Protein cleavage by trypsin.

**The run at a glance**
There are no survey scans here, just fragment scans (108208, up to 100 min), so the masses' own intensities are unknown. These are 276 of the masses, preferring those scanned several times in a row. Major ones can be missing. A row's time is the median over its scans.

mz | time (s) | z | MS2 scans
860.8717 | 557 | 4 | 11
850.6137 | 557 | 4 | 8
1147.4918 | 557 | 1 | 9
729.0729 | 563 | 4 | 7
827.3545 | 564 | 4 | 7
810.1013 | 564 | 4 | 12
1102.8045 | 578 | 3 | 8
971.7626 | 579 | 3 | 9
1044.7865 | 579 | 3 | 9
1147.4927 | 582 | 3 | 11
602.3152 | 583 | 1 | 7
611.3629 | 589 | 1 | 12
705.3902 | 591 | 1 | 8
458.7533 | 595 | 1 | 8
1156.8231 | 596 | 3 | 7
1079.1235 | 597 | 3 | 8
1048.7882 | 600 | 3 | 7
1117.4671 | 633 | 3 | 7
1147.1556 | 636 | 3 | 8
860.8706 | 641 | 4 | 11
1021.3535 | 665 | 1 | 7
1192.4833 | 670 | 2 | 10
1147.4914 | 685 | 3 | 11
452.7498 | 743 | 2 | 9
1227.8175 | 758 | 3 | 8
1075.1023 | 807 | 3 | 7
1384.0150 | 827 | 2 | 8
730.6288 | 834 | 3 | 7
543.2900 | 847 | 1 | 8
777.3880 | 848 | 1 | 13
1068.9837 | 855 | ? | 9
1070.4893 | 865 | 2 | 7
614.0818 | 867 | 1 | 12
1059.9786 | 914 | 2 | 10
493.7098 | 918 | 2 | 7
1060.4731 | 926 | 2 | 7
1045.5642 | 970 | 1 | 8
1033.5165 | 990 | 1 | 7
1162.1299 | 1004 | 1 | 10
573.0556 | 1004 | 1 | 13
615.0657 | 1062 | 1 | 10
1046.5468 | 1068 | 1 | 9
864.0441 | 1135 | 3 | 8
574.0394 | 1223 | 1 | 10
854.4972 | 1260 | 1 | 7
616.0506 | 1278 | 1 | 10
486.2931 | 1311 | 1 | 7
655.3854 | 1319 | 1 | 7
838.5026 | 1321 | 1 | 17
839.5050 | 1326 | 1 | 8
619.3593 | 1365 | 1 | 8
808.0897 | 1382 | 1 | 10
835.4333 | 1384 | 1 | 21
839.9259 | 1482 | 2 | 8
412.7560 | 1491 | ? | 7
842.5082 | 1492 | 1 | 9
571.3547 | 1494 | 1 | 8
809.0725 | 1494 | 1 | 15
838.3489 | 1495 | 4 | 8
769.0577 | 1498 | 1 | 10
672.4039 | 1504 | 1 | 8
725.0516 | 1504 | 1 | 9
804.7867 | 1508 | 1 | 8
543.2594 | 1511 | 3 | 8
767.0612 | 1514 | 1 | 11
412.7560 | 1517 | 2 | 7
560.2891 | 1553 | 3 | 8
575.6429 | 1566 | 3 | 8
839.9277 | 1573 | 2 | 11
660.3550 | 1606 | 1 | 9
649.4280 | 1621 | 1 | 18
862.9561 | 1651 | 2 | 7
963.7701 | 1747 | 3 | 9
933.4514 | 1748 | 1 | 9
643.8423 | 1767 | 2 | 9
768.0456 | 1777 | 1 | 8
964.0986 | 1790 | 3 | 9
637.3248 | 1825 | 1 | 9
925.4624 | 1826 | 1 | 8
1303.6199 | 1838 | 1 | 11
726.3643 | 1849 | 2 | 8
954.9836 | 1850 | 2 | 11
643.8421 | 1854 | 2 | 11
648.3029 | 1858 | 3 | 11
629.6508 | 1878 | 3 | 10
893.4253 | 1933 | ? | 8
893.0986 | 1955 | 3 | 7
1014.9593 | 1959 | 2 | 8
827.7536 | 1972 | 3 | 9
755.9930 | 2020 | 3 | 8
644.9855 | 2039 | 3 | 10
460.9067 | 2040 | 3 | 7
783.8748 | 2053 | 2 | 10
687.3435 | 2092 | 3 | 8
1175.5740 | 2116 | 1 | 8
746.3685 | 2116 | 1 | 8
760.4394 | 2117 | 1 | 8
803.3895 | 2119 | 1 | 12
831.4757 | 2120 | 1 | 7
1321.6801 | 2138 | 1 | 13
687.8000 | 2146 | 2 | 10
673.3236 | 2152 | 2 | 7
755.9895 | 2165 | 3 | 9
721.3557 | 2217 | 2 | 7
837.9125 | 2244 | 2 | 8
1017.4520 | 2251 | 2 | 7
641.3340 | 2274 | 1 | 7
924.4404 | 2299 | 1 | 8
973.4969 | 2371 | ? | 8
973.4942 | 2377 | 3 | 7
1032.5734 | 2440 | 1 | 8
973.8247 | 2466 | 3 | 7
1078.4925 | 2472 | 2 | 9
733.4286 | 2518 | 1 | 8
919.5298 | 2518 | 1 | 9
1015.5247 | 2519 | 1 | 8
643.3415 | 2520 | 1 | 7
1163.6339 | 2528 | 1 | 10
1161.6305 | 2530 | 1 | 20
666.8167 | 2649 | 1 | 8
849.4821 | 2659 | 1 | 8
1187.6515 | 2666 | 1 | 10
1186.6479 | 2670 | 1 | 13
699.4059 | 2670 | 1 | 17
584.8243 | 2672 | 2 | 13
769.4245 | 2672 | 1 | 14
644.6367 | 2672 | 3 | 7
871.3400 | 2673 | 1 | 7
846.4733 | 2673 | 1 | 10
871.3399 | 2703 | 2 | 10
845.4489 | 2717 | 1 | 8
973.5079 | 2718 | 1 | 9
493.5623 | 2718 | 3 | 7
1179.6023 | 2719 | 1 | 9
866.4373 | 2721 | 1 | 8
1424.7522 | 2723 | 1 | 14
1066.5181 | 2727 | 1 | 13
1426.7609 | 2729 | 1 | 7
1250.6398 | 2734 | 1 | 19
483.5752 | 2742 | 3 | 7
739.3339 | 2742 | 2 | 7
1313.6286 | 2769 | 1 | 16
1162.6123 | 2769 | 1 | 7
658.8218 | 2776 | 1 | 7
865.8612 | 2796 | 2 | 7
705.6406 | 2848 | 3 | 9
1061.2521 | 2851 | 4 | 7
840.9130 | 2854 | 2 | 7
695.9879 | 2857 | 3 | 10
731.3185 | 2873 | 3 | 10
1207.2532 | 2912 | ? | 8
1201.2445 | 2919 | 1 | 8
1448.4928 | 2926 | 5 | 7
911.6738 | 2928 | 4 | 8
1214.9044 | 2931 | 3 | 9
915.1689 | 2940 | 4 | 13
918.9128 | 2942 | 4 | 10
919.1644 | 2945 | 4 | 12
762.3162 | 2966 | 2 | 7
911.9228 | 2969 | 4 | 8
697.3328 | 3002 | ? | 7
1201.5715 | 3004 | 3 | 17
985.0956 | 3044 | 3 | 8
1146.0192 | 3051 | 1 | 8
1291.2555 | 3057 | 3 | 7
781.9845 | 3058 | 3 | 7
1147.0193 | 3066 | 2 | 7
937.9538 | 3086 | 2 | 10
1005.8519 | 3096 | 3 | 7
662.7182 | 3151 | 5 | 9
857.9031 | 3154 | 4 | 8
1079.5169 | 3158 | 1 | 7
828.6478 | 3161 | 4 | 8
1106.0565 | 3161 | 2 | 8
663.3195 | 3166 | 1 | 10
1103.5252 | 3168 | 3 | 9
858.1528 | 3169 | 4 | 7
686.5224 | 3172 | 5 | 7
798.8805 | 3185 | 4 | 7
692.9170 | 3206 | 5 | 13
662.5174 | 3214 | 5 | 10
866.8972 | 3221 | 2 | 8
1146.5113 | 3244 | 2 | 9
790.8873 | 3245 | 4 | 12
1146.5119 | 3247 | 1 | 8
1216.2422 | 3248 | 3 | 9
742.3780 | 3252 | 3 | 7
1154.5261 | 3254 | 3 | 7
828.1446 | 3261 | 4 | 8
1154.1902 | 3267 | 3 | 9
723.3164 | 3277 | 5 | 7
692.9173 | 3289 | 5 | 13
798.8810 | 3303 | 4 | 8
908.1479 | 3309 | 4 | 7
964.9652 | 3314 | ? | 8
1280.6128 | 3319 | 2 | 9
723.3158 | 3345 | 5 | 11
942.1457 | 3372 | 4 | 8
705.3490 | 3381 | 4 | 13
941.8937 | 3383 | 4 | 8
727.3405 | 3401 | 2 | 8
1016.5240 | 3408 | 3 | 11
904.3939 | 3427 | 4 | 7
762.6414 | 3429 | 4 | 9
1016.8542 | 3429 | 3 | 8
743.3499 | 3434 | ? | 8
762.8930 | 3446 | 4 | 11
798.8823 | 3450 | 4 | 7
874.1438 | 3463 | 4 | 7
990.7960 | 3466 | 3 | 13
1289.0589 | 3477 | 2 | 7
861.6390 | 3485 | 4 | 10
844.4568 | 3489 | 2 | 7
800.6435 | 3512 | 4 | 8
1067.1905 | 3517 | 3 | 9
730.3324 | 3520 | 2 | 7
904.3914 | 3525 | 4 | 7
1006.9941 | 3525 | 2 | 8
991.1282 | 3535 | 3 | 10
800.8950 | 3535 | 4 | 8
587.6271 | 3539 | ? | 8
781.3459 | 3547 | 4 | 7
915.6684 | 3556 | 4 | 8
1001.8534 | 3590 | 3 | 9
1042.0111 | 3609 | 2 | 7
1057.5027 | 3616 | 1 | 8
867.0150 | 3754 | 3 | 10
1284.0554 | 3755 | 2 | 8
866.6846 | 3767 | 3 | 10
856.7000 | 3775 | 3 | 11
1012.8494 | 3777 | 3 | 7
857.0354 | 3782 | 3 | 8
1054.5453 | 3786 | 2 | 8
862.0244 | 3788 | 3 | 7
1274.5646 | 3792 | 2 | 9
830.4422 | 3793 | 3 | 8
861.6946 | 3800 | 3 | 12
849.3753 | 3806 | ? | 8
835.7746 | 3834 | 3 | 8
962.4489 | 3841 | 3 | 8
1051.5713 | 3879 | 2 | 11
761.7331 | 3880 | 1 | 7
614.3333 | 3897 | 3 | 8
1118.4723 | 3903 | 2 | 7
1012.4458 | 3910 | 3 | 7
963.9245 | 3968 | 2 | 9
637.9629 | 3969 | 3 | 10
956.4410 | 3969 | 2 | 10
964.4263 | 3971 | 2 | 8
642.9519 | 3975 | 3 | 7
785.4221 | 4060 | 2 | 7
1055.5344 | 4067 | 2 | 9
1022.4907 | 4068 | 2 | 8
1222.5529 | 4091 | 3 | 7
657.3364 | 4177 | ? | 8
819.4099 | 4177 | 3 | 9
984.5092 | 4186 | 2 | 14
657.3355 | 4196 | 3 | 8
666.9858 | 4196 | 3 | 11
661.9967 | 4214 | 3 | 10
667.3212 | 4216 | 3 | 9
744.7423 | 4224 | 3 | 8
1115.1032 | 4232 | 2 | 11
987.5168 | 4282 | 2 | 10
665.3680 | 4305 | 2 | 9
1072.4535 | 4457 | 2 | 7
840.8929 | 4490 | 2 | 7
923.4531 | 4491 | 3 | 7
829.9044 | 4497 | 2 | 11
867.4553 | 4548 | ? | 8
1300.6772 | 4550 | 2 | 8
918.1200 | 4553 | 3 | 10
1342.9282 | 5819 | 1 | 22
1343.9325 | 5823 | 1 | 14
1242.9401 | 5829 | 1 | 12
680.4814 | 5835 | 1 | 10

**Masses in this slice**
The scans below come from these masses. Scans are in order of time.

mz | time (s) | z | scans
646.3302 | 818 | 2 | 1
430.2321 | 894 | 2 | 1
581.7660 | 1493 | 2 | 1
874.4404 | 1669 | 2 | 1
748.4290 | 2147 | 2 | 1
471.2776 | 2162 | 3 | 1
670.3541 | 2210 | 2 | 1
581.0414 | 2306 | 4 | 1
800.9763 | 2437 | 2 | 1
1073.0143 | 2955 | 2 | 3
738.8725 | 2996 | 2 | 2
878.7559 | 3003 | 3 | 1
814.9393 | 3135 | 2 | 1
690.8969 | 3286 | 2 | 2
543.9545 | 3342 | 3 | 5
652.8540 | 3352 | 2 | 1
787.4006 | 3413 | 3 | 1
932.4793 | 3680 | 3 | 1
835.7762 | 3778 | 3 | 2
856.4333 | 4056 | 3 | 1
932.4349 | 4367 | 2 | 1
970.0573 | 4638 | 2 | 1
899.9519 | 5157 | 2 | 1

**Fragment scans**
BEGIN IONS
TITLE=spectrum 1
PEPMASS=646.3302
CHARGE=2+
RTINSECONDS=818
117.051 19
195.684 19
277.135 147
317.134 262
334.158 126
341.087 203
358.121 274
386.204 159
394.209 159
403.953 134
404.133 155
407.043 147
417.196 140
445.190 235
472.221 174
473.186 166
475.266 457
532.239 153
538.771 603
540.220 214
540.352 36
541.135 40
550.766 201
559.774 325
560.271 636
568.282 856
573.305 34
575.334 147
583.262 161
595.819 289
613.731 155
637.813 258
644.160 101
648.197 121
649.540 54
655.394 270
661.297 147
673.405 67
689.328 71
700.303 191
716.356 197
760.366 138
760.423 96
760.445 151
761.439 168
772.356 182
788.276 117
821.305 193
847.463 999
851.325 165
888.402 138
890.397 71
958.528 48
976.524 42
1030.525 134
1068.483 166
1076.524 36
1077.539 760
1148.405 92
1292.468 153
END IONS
Peak annotations: 317.134: b3 | 417.196: a4 | 445.190: b4 | 475.266: y5 | 559.774: y11-NH3(2+) | 568.282: y11(2+) | 637.813: parent-NH3(2+) | 655.394: y7-H2O | 673.405: y7 | 700.303: b7-H2O | 760.423: y8 | 847.463: y9
Call: GVC[Carbamidomethyl]QSSVVAGTAR (65%)

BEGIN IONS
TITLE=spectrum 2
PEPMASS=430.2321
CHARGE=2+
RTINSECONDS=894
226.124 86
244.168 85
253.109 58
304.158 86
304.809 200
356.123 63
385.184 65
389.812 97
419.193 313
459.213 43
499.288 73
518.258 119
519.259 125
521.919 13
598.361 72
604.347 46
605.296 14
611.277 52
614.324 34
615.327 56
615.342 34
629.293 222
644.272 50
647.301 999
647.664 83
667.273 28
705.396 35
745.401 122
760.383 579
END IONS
Peak annotations: 304.158: y2 | 419.193: y3 | 518.258: y4 | 629.293: y5-H2O | 647.301: y5 | 760.383: y6
Call: VLEVDER (98%)

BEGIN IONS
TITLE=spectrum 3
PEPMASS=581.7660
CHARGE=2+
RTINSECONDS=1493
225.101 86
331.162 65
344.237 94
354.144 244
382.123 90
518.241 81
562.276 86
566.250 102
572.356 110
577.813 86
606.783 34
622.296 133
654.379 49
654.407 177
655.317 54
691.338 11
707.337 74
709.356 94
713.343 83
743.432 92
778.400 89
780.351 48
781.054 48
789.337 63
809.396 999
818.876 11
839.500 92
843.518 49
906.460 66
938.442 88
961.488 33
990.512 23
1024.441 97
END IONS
Peak annotations: 225.101: b2 | 354.144: b3 | 655.317: y5 | 809.396: y7 | 938.442: y8
Call: SHEPGFFDAR (90%)

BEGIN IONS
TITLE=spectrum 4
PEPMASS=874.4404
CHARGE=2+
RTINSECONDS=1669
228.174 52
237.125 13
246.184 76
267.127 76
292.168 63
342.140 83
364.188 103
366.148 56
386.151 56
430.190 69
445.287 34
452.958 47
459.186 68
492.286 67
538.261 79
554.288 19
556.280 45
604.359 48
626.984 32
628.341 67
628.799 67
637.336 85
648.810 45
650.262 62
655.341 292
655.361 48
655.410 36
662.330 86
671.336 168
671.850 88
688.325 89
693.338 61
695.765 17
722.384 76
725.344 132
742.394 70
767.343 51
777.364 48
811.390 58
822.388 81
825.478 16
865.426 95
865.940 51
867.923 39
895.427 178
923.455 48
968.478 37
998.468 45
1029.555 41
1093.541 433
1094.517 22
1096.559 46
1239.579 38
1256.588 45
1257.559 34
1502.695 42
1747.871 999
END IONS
Peak annotations: 237.125: a2 | 246.184: y2 | 364.188: b3 | 386.151: int. PC[Carbamidomethyl]Q | 492.286: b4 | 538.261: y9-H2O(2+) | 628.799: y10(2+) | 637.336: b5-H2O | 650.262: int. PC[Carbamidomethyl]QTY | 655.341: b5 | 742.394: y12(2+) | 865.426: parent-H2O(2+) | 865.940: parent-NH3(2+) | 895.427: y7 | 1093.541: y9 | 1239.579: y10-NH3 | 1256.588: y10 | 1502.695: b12 | 1747.871: parent
Call: TYVKYPTPC[Carbamidomethyl]QTYVK (90%)

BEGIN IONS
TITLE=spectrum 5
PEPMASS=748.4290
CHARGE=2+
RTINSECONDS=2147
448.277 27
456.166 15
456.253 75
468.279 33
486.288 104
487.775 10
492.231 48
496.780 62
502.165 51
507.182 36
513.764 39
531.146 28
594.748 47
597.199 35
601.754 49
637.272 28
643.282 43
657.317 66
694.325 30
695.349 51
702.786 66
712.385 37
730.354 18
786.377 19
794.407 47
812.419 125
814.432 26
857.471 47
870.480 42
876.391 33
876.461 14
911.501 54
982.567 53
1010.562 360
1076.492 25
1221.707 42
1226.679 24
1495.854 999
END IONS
Peak annotations: 456.253: b4 | 468.279: y4-H2O | 486.288: y4 | 496.780: b10-H2O(2+) | 794.407: b8-H2O | 812.419: b8 | 870.480: y8 | 911.501: b9 | 982.567: a10 | 1010.562: b10 | 1226.679: y12
Call: IRGEVAADVVPLEK (90%)

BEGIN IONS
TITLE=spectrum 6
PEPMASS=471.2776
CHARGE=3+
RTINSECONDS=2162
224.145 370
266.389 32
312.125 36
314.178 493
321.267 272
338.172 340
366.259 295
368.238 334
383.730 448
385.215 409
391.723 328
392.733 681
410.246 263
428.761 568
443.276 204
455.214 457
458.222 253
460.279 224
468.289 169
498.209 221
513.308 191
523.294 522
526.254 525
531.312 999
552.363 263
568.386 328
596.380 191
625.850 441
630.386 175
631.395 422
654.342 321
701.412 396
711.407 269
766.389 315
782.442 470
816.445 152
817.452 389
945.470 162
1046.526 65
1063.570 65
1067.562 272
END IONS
Peak annotations: 391.723: b7(2+) | 455.214: int. PLED | 460.279: y4 | 513.308: y5-H2O | 526.254: int. PLEDA | 531.312: y5 | 568.386: a5 | 596.380: b5 | 630.386: y6 | 701.412: y7 | 711.407: b6 | 782.442: b7 | 816.445: y8 | 945.470: y9 | 1063.570: b10-H2O
Call: KKPLEDAVAELAK (99%)

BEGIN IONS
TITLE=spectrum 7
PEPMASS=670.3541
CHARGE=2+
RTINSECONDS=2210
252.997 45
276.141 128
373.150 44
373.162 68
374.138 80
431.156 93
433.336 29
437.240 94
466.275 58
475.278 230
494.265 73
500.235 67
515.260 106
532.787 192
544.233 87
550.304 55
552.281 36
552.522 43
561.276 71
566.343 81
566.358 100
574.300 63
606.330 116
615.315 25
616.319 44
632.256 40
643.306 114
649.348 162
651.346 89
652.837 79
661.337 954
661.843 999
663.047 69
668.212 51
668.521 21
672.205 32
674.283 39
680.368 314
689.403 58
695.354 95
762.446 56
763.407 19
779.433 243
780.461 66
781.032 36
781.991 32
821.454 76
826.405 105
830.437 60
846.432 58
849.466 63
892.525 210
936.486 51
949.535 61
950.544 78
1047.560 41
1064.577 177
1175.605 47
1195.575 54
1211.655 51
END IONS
Peak annotations: 373.150: b3-H2O | 374.138: b3-NH3 | 431.156: b4-NH3 | 466.275: y3 | 475.278: y8(2+) | 532.787: y9(2+) | 544.233: b5-NH3 | 561.276: b5 | 606.330: y10(2+) | 643.306: b6-NH3 | 661.337: parent-H2O(2+) | 661.843: parent-NH3(2+) | 680.368: y5 | 779.433: y6 | 892.525: y7 | 949.535: y8 | 1047.560: y9-NH3 | 1064.577: y9 | 1175.605: b10-H2O | 1211.655: y10
Call: QFN[Deamidated]GLVDVYRK (99%)

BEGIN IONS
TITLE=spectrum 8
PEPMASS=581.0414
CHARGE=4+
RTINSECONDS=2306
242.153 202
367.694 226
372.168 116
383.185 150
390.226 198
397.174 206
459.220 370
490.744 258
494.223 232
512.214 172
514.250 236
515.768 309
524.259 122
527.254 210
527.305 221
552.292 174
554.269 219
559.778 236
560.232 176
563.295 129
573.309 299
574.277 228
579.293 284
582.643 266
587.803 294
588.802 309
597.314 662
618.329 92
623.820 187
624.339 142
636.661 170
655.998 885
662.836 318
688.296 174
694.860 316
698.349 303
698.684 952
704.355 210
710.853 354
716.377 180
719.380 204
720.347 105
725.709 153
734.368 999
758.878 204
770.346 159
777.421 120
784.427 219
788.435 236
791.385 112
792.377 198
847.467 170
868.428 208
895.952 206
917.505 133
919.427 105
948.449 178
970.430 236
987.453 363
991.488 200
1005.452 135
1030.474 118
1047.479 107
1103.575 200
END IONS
Peak annotations: 367.694: y6(2+) | 397.174: b4-H2O | 494.223: b9-H2O(2+) | 552.292: y10(2+) | 560.232: b5-H2O | 574.277: b11(2+) | 579.293: y5-H2O | 587.803: y11(2+) | 597.314: y5 | 698.349: y20(3+) | 734.368: y6 | 758.878: y15(2+) | 847.467: y7 | 987.453: b9-H2O | 1005.452: b9 | 1103.575: y10
Call: EVEGYRAEAAAAGQALHHAVDR (90%)

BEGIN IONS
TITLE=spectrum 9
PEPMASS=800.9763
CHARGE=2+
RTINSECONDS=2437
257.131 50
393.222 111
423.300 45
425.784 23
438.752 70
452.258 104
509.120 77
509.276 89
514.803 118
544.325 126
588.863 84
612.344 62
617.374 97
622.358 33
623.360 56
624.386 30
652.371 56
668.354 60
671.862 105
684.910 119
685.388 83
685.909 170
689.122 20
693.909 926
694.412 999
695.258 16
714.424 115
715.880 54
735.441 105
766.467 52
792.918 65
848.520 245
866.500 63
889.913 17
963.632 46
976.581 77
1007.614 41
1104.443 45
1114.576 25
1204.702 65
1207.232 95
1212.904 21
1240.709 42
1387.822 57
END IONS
Peak annotations: 452.258: y4 | 509.276: y5 | 622.358: y6 | 685.388: y13-NH3(2+) | 693.909: y13(2+) | 694.412: y13(2+) isotope | 735.441: y7 | 848.520: y8 | 866.500: b8 | 976.581: y9
Call: TIPGKQQLLIGAYAK (99%)

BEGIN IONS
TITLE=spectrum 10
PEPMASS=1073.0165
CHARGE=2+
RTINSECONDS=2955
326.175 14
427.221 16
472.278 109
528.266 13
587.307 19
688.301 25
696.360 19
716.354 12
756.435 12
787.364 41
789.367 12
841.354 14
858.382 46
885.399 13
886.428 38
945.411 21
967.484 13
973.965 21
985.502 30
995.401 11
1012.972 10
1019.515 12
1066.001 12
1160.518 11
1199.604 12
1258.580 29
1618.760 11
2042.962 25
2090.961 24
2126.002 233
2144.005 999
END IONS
Peak annotations: none
Call: QNAEVRSM[Oxidation]QDVVEDYKSK isolated at M+3 (35%)

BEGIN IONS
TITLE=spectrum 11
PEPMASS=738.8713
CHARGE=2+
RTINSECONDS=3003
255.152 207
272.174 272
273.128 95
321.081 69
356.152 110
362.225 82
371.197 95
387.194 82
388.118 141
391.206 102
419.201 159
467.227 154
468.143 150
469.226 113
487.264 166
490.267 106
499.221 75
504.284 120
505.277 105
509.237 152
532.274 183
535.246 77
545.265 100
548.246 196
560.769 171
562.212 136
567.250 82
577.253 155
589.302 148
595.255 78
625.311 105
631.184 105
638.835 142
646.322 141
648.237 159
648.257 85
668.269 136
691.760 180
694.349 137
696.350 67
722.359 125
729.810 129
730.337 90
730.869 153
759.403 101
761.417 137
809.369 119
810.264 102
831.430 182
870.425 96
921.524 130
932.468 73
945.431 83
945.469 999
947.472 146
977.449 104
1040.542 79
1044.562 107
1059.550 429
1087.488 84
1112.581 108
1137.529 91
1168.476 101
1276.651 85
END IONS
Peak annotations: 272.174: y2 | 371.197: y7-H2O(2+) | 387.194: y3 | 419.201: b4 | 504.284: a5 | 532.274: b5 | 545.265: y5 | 589.302: b6 | 638.835: y12(2+) | 646.322: y6 | 694.349: y13-H2O(2+) | 759.403: y7 | 831.430: b8 | 870.425: y8-H2O | 932.468: b9 | 945.469: y9 | 1040.542: y10-H2O | 1276.651: y12
Call: AEAFIGELTGTDPR (99%)

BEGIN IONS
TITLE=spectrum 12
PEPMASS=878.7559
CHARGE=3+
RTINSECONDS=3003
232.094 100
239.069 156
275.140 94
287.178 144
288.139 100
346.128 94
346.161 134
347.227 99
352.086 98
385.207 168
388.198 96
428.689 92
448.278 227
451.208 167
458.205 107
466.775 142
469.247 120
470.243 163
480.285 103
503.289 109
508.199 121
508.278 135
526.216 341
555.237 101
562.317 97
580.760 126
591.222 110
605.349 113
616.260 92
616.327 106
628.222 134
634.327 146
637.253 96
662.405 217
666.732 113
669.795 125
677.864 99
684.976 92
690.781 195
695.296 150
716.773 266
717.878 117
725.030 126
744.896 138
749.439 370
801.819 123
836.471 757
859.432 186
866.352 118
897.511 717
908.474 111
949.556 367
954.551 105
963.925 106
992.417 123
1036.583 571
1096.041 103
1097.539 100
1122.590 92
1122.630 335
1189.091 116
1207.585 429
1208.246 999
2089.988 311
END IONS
Peak annotations: 347.227: y3 | 448.278: y4 | 466.775: y9-NH3(2+) | 662.405: y6 | 749.439: y7 | 836.471: y8 | 859.432: y16(2+) | 949.556: y9 | 1036.583: y10 | 1096.041: y20(2+) | 1189.091: y22(2+) | 2089.988: y19
Call: QESVTEQDSKDSTYSLSSTLTLSK (90%)

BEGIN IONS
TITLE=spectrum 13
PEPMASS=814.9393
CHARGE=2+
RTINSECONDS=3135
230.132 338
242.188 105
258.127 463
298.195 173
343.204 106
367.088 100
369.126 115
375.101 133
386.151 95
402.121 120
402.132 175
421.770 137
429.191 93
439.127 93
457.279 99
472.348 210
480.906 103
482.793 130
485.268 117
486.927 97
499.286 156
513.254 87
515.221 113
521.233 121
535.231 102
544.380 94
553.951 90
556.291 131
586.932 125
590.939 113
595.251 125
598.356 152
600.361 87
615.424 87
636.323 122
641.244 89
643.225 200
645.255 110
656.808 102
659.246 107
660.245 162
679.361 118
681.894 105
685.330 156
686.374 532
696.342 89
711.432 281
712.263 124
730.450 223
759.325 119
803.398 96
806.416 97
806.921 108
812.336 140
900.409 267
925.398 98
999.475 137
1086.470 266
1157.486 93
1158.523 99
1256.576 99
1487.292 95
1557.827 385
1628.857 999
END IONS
Peak annotations: 230.132: a2 | 258.127: b2 | 402.121: int. NGDD | 429.191: b4 | 472.348: y4 | 535.231: b10-NH3(2+) | 641.244: b6-H2O | 659.246: b6 | 685.330: b13(2+) | 686.374: y13(2+) | 711.432: y7-H2O | 806.416: parent-NH3(2+) | 806.921: parent-NH3(2+) isotope | 900.409: b8 | 1086.470: b10 | 1256.576: b12 | 1557.827: y14 | 1628.857: parent
Call: AWNGDDIKDAAVLIK (99%)

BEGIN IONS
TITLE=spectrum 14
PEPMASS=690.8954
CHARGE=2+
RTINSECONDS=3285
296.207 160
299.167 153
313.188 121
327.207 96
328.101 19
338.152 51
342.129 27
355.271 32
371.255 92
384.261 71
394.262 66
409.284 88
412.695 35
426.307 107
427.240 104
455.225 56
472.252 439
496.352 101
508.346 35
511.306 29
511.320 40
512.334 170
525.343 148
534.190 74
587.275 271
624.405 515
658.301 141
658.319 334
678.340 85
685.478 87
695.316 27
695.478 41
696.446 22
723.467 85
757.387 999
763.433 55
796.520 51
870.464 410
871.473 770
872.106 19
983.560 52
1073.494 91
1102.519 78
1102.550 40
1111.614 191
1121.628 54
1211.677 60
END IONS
Peak annotations: 327.207: b4 | 342.129: int. DPE | 455.225: y4-NH3 | 472.252: y4 | 511.320: b6 | 587.275: y5 | 624.405: b7 | 658.319: y6 | 695.478: a8 | 723.467: b8 | 757.387: y7 | 870.464: y8 | 983.560: y9 | 1111.614: y11
Call: AVVGALLVADPEAR (99%)

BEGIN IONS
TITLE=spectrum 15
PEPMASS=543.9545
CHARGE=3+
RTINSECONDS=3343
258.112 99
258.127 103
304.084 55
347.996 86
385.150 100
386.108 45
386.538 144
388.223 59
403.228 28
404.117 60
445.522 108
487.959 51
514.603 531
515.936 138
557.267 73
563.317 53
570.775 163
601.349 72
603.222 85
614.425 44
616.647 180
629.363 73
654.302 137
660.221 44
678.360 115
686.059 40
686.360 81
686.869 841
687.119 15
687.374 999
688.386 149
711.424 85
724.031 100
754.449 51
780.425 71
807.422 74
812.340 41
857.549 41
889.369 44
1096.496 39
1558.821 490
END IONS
Relative to scan 13, the neutral mass is about 0.98 Da heavier. The peaks in common include scan 13's b2. Shifted by that mass, divided by the ion's charge: scan 13's b6 to 660.221, y13(2+) to 686.869, y14 to 1558.821.
Peak annotations: 258.112: int. DAA | 258.127: b2 | 614.425: y6 | 629.363: y12(2+) | 660.221: b6 | 678.360: y13-NH3(2+) | 686.869: y13(2+) | 687.374: y13(2+) isotope | 857.549: y8 | 1558.821: y14
Call: AWN[Deamidated]GDDIKDAAVLIK (80%)

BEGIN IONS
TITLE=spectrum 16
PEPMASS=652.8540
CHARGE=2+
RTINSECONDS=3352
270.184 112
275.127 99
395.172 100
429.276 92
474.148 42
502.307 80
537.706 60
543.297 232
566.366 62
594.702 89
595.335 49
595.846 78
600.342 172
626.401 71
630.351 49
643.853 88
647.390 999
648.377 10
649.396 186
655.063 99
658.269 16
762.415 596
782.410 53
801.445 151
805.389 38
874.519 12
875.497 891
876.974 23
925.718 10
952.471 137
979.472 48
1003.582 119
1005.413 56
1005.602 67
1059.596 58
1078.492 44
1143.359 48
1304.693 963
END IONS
Peak annotations: 502.307: y8(2+) | 543.297: b4 | 595.335: y9(2+) | 630.351: y5-NH3 | 643.853: parent-H2O(2+) | 647.390: y5 | 762.415: y6 | 875.497: y7 | 1003.582: y8 | 1304.693: parent
Call: DWKLDPVLYR (99%)

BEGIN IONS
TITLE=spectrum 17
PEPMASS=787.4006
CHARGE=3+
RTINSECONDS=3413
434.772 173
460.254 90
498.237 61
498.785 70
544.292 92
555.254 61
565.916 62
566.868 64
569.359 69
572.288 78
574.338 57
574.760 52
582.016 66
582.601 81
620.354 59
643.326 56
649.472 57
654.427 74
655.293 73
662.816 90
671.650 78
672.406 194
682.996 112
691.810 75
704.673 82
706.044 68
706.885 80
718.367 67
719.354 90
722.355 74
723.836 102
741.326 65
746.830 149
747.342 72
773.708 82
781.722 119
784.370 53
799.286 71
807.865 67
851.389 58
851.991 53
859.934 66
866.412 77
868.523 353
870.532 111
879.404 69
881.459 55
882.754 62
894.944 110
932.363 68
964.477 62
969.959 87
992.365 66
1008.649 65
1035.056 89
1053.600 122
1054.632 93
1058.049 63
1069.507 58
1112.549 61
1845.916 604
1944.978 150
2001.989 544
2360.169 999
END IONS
Peak annotations: 434.772: y8(2+) | 460.254: y4 | 498.237: b5-NH3 | 544.292: a6 | 555.254: b6-NH3 | 572.288: b6 | 643.326: b7 | 672.406: y6 | 746.830: b14(2+) | 781.722: parent-NH3(3+) | 868.523: y8 | 894.944: y16(2+) | 964.477: y18-NH3(2+) | 1053.600: y10 | 1058.049: y20(2+) | 1845.916: y17 | 1944.978: y18 | 2001.989: y19 | 2360.169: parent
Call: MNLGVGAYRDDN[Deamidated]GQPVVLDAVR (85%)

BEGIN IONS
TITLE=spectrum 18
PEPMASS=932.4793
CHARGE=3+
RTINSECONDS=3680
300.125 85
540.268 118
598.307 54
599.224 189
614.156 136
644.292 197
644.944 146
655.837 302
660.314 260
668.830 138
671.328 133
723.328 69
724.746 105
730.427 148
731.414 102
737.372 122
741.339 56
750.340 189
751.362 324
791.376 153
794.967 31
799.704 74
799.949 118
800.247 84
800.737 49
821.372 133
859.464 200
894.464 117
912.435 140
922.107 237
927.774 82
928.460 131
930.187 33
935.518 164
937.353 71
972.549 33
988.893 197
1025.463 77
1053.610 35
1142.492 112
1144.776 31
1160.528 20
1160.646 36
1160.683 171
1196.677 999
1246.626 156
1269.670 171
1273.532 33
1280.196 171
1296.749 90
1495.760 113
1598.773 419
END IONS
Peak annotations: 660.314: b11-NH3(2+) | 668.830: b11(2+) | 723.328: b6-H2O | 731.414: y6 | 741.339: b6 | 750.340: b12(2+) | 791.376: b13-NH3(2+) | 821.372: b7-NH3 | 859.464: y7 | 912.435: b15(2+) | 972.549: y8 | 1269.670: y21(2+) | 1296.749: y11 | 1598.773: b13
Call: EQPEKEPELQQYVPQLQNN[Deamidated]TILR (30%) / EQPEKEPELQQYVPQLQ[Deamidated]NNTILR (30%) / EQPEKEPELQQYVPQLQN[Deamidated]NTILR (25%)
The site of the modification is ambiguous.

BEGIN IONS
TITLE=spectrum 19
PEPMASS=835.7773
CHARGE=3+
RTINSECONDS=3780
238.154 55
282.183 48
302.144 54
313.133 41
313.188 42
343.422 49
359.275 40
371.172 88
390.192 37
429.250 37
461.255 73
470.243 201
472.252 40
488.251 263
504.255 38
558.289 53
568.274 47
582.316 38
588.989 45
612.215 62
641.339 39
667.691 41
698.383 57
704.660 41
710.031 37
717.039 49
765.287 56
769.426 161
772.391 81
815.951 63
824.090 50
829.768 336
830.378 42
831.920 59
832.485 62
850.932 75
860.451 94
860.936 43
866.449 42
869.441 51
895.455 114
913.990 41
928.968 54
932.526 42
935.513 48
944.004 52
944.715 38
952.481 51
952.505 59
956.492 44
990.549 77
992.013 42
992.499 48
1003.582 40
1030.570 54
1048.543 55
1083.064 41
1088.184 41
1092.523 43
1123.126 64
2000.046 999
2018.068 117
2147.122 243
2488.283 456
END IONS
Peak annotations: none
Call: no peptide assigned

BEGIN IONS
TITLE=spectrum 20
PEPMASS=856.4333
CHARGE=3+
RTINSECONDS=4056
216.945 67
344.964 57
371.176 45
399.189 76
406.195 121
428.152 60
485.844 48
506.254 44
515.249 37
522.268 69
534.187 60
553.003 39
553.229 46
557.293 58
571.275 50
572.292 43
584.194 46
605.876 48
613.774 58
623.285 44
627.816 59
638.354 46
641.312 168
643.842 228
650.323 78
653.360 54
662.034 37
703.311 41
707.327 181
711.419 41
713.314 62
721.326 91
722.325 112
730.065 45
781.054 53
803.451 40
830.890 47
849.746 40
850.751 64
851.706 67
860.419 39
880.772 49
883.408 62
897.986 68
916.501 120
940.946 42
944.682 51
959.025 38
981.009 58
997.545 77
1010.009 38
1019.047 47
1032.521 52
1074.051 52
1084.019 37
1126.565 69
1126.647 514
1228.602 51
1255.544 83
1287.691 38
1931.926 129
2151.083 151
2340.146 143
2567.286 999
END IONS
Peak annotations: 371.176: int. LC[Carbamidomethyl]P | 399.189: b4-H2O | 406.195: y4 | 641.312: b13(2+) | 643.842: y12(2+) | 721.326: b14(2+) | 850.751: parent-NH3(3+) | 883.408: b17(2+) | 916.501: y9 | 981.009: y19-H2O(2+) | 1010.009: y20-NH3(2+) | 1126.565: y22(2+) | 1126.647: y11 | 1931.926: b19-H2O | 2151.083: y21 | 2567.286: parent
Call: LDSTDGNAGHSLLC[Carbamidomethyl]PINLAIVSGDK (90%)

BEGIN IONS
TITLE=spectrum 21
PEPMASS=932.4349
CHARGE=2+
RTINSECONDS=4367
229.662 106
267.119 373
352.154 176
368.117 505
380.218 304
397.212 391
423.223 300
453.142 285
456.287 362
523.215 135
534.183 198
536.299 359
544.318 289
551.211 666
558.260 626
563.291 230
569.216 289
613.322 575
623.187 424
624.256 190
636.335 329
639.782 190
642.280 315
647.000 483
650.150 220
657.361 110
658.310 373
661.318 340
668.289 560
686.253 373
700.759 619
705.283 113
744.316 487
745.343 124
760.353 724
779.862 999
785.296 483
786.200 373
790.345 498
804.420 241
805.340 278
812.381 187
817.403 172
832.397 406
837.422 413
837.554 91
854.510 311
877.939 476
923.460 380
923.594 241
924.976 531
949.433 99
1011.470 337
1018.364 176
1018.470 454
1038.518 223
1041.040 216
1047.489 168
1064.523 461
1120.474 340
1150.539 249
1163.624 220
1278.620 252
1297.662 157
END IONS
Peak annotations: none
Call: unknown

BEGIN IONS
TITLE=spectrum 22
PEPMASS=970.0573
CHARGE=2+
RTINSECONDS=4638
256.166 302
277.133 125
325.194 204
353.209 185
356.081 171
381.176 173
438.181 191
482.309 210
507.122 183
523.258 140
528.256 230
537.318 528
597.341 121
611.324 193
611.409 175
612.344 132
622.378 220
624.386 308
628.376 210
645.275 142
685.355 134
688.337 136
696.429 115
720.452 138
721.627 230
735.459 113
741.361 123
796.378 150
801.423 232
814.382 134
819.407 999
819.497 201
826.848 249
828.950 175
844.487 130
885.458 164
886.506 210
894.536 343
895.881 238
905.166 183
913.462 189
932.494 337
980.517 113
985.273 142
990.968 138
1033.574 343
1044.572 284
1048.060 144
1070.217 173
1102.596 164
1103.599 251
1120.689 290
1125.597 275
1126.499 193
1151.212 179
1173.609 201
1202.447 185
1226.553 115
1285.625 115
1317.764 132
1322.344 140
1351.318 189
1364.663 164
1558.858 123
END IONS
Peak annotations: 819.407: y8 | 819.497: b8-H2O | 894.536: b9 | 932.494: y9 | 1102.596: y11 | 1120.689: b11 | 1558.858: y15
Call: LGLPELTLGIIPGFGGTQR (90%)

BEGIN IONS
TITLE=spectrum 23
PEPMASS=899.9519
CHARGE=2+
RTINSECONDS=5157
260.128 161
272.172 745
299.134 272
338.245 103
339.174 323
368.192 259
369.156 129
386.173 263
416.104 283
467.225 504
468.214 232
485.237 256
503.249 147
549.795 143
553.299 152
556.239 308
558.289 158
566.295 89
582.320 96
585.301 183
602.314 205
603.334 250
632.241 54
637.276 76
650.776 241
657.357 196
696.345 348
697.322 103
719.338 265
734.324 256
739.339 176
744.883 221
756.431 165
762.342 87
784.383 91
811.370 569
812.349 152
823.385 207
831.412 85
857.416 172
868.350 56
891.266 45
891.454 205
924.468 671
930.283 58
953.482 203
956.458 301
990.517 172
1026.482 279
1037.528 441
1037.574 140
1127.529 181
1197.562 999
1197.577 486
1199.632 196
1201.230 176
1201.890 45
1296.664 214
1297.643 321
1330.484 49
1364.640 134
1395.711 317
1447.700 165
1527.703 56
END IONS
Peak annotations: none
Call: no reliable match

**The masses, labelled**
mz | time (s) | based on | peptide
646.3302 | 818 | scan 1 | GVC[Carbamidomethyl]QSSVVAGTAR (uncertain)
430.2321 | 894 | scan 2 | VLEVDER
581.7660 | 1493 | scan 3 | SHEPGFFDAR
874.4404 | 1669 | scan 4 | TYVKYPTPC[Carbamidomethyl]QTYVK
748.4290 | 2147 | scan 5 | IRGEVAADVVPLEK
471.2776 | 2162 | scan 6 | KKPLEDAVAELAK
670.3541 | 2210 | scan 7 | QFN[Deamidated]GLVDVYRK
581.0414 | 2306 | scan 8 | EVEGYRAEAAAAGQALHHAVDR
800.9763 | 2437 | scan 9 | TIPGKQQLLIGAYAK
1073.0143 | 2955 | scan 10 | QNAEVRSM[Oxidation]QDVVEDYKSK isolated at M+3 (only a guess)
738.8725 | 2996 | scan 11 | AEAFIGELTGTDPR
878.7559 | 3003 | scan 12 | QESVTEQDSKDSTYSLSSTLTLSK
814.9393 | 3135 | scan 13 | AWNGDDIKDAAVLIK
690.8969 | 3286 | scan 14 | AVVGALLVADPEAR
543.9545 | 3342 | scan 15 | AWN[Deamidated]GDDIKDAAVLIK (uncertain)
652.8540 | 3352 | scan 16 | DWKLDPVLYR
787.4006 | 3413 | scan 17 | MNLGVGAYRDDN[Deamidated]GQPVVLDAVR
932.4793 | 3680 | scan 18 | EQPEKEPELQQYVPQLQNN[Deamidated]TILR (site uncertain)
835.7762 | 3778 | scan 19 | unassigned
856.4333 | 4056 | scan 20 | LDSTDGNAGHSLLC[Carbamidomethyl]PINLAIVSGDK
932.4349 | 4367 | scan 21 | unassigned
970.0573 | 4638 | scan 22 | LGLPELTLGIIPGFGGTQR
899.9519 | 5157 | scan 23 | unassigned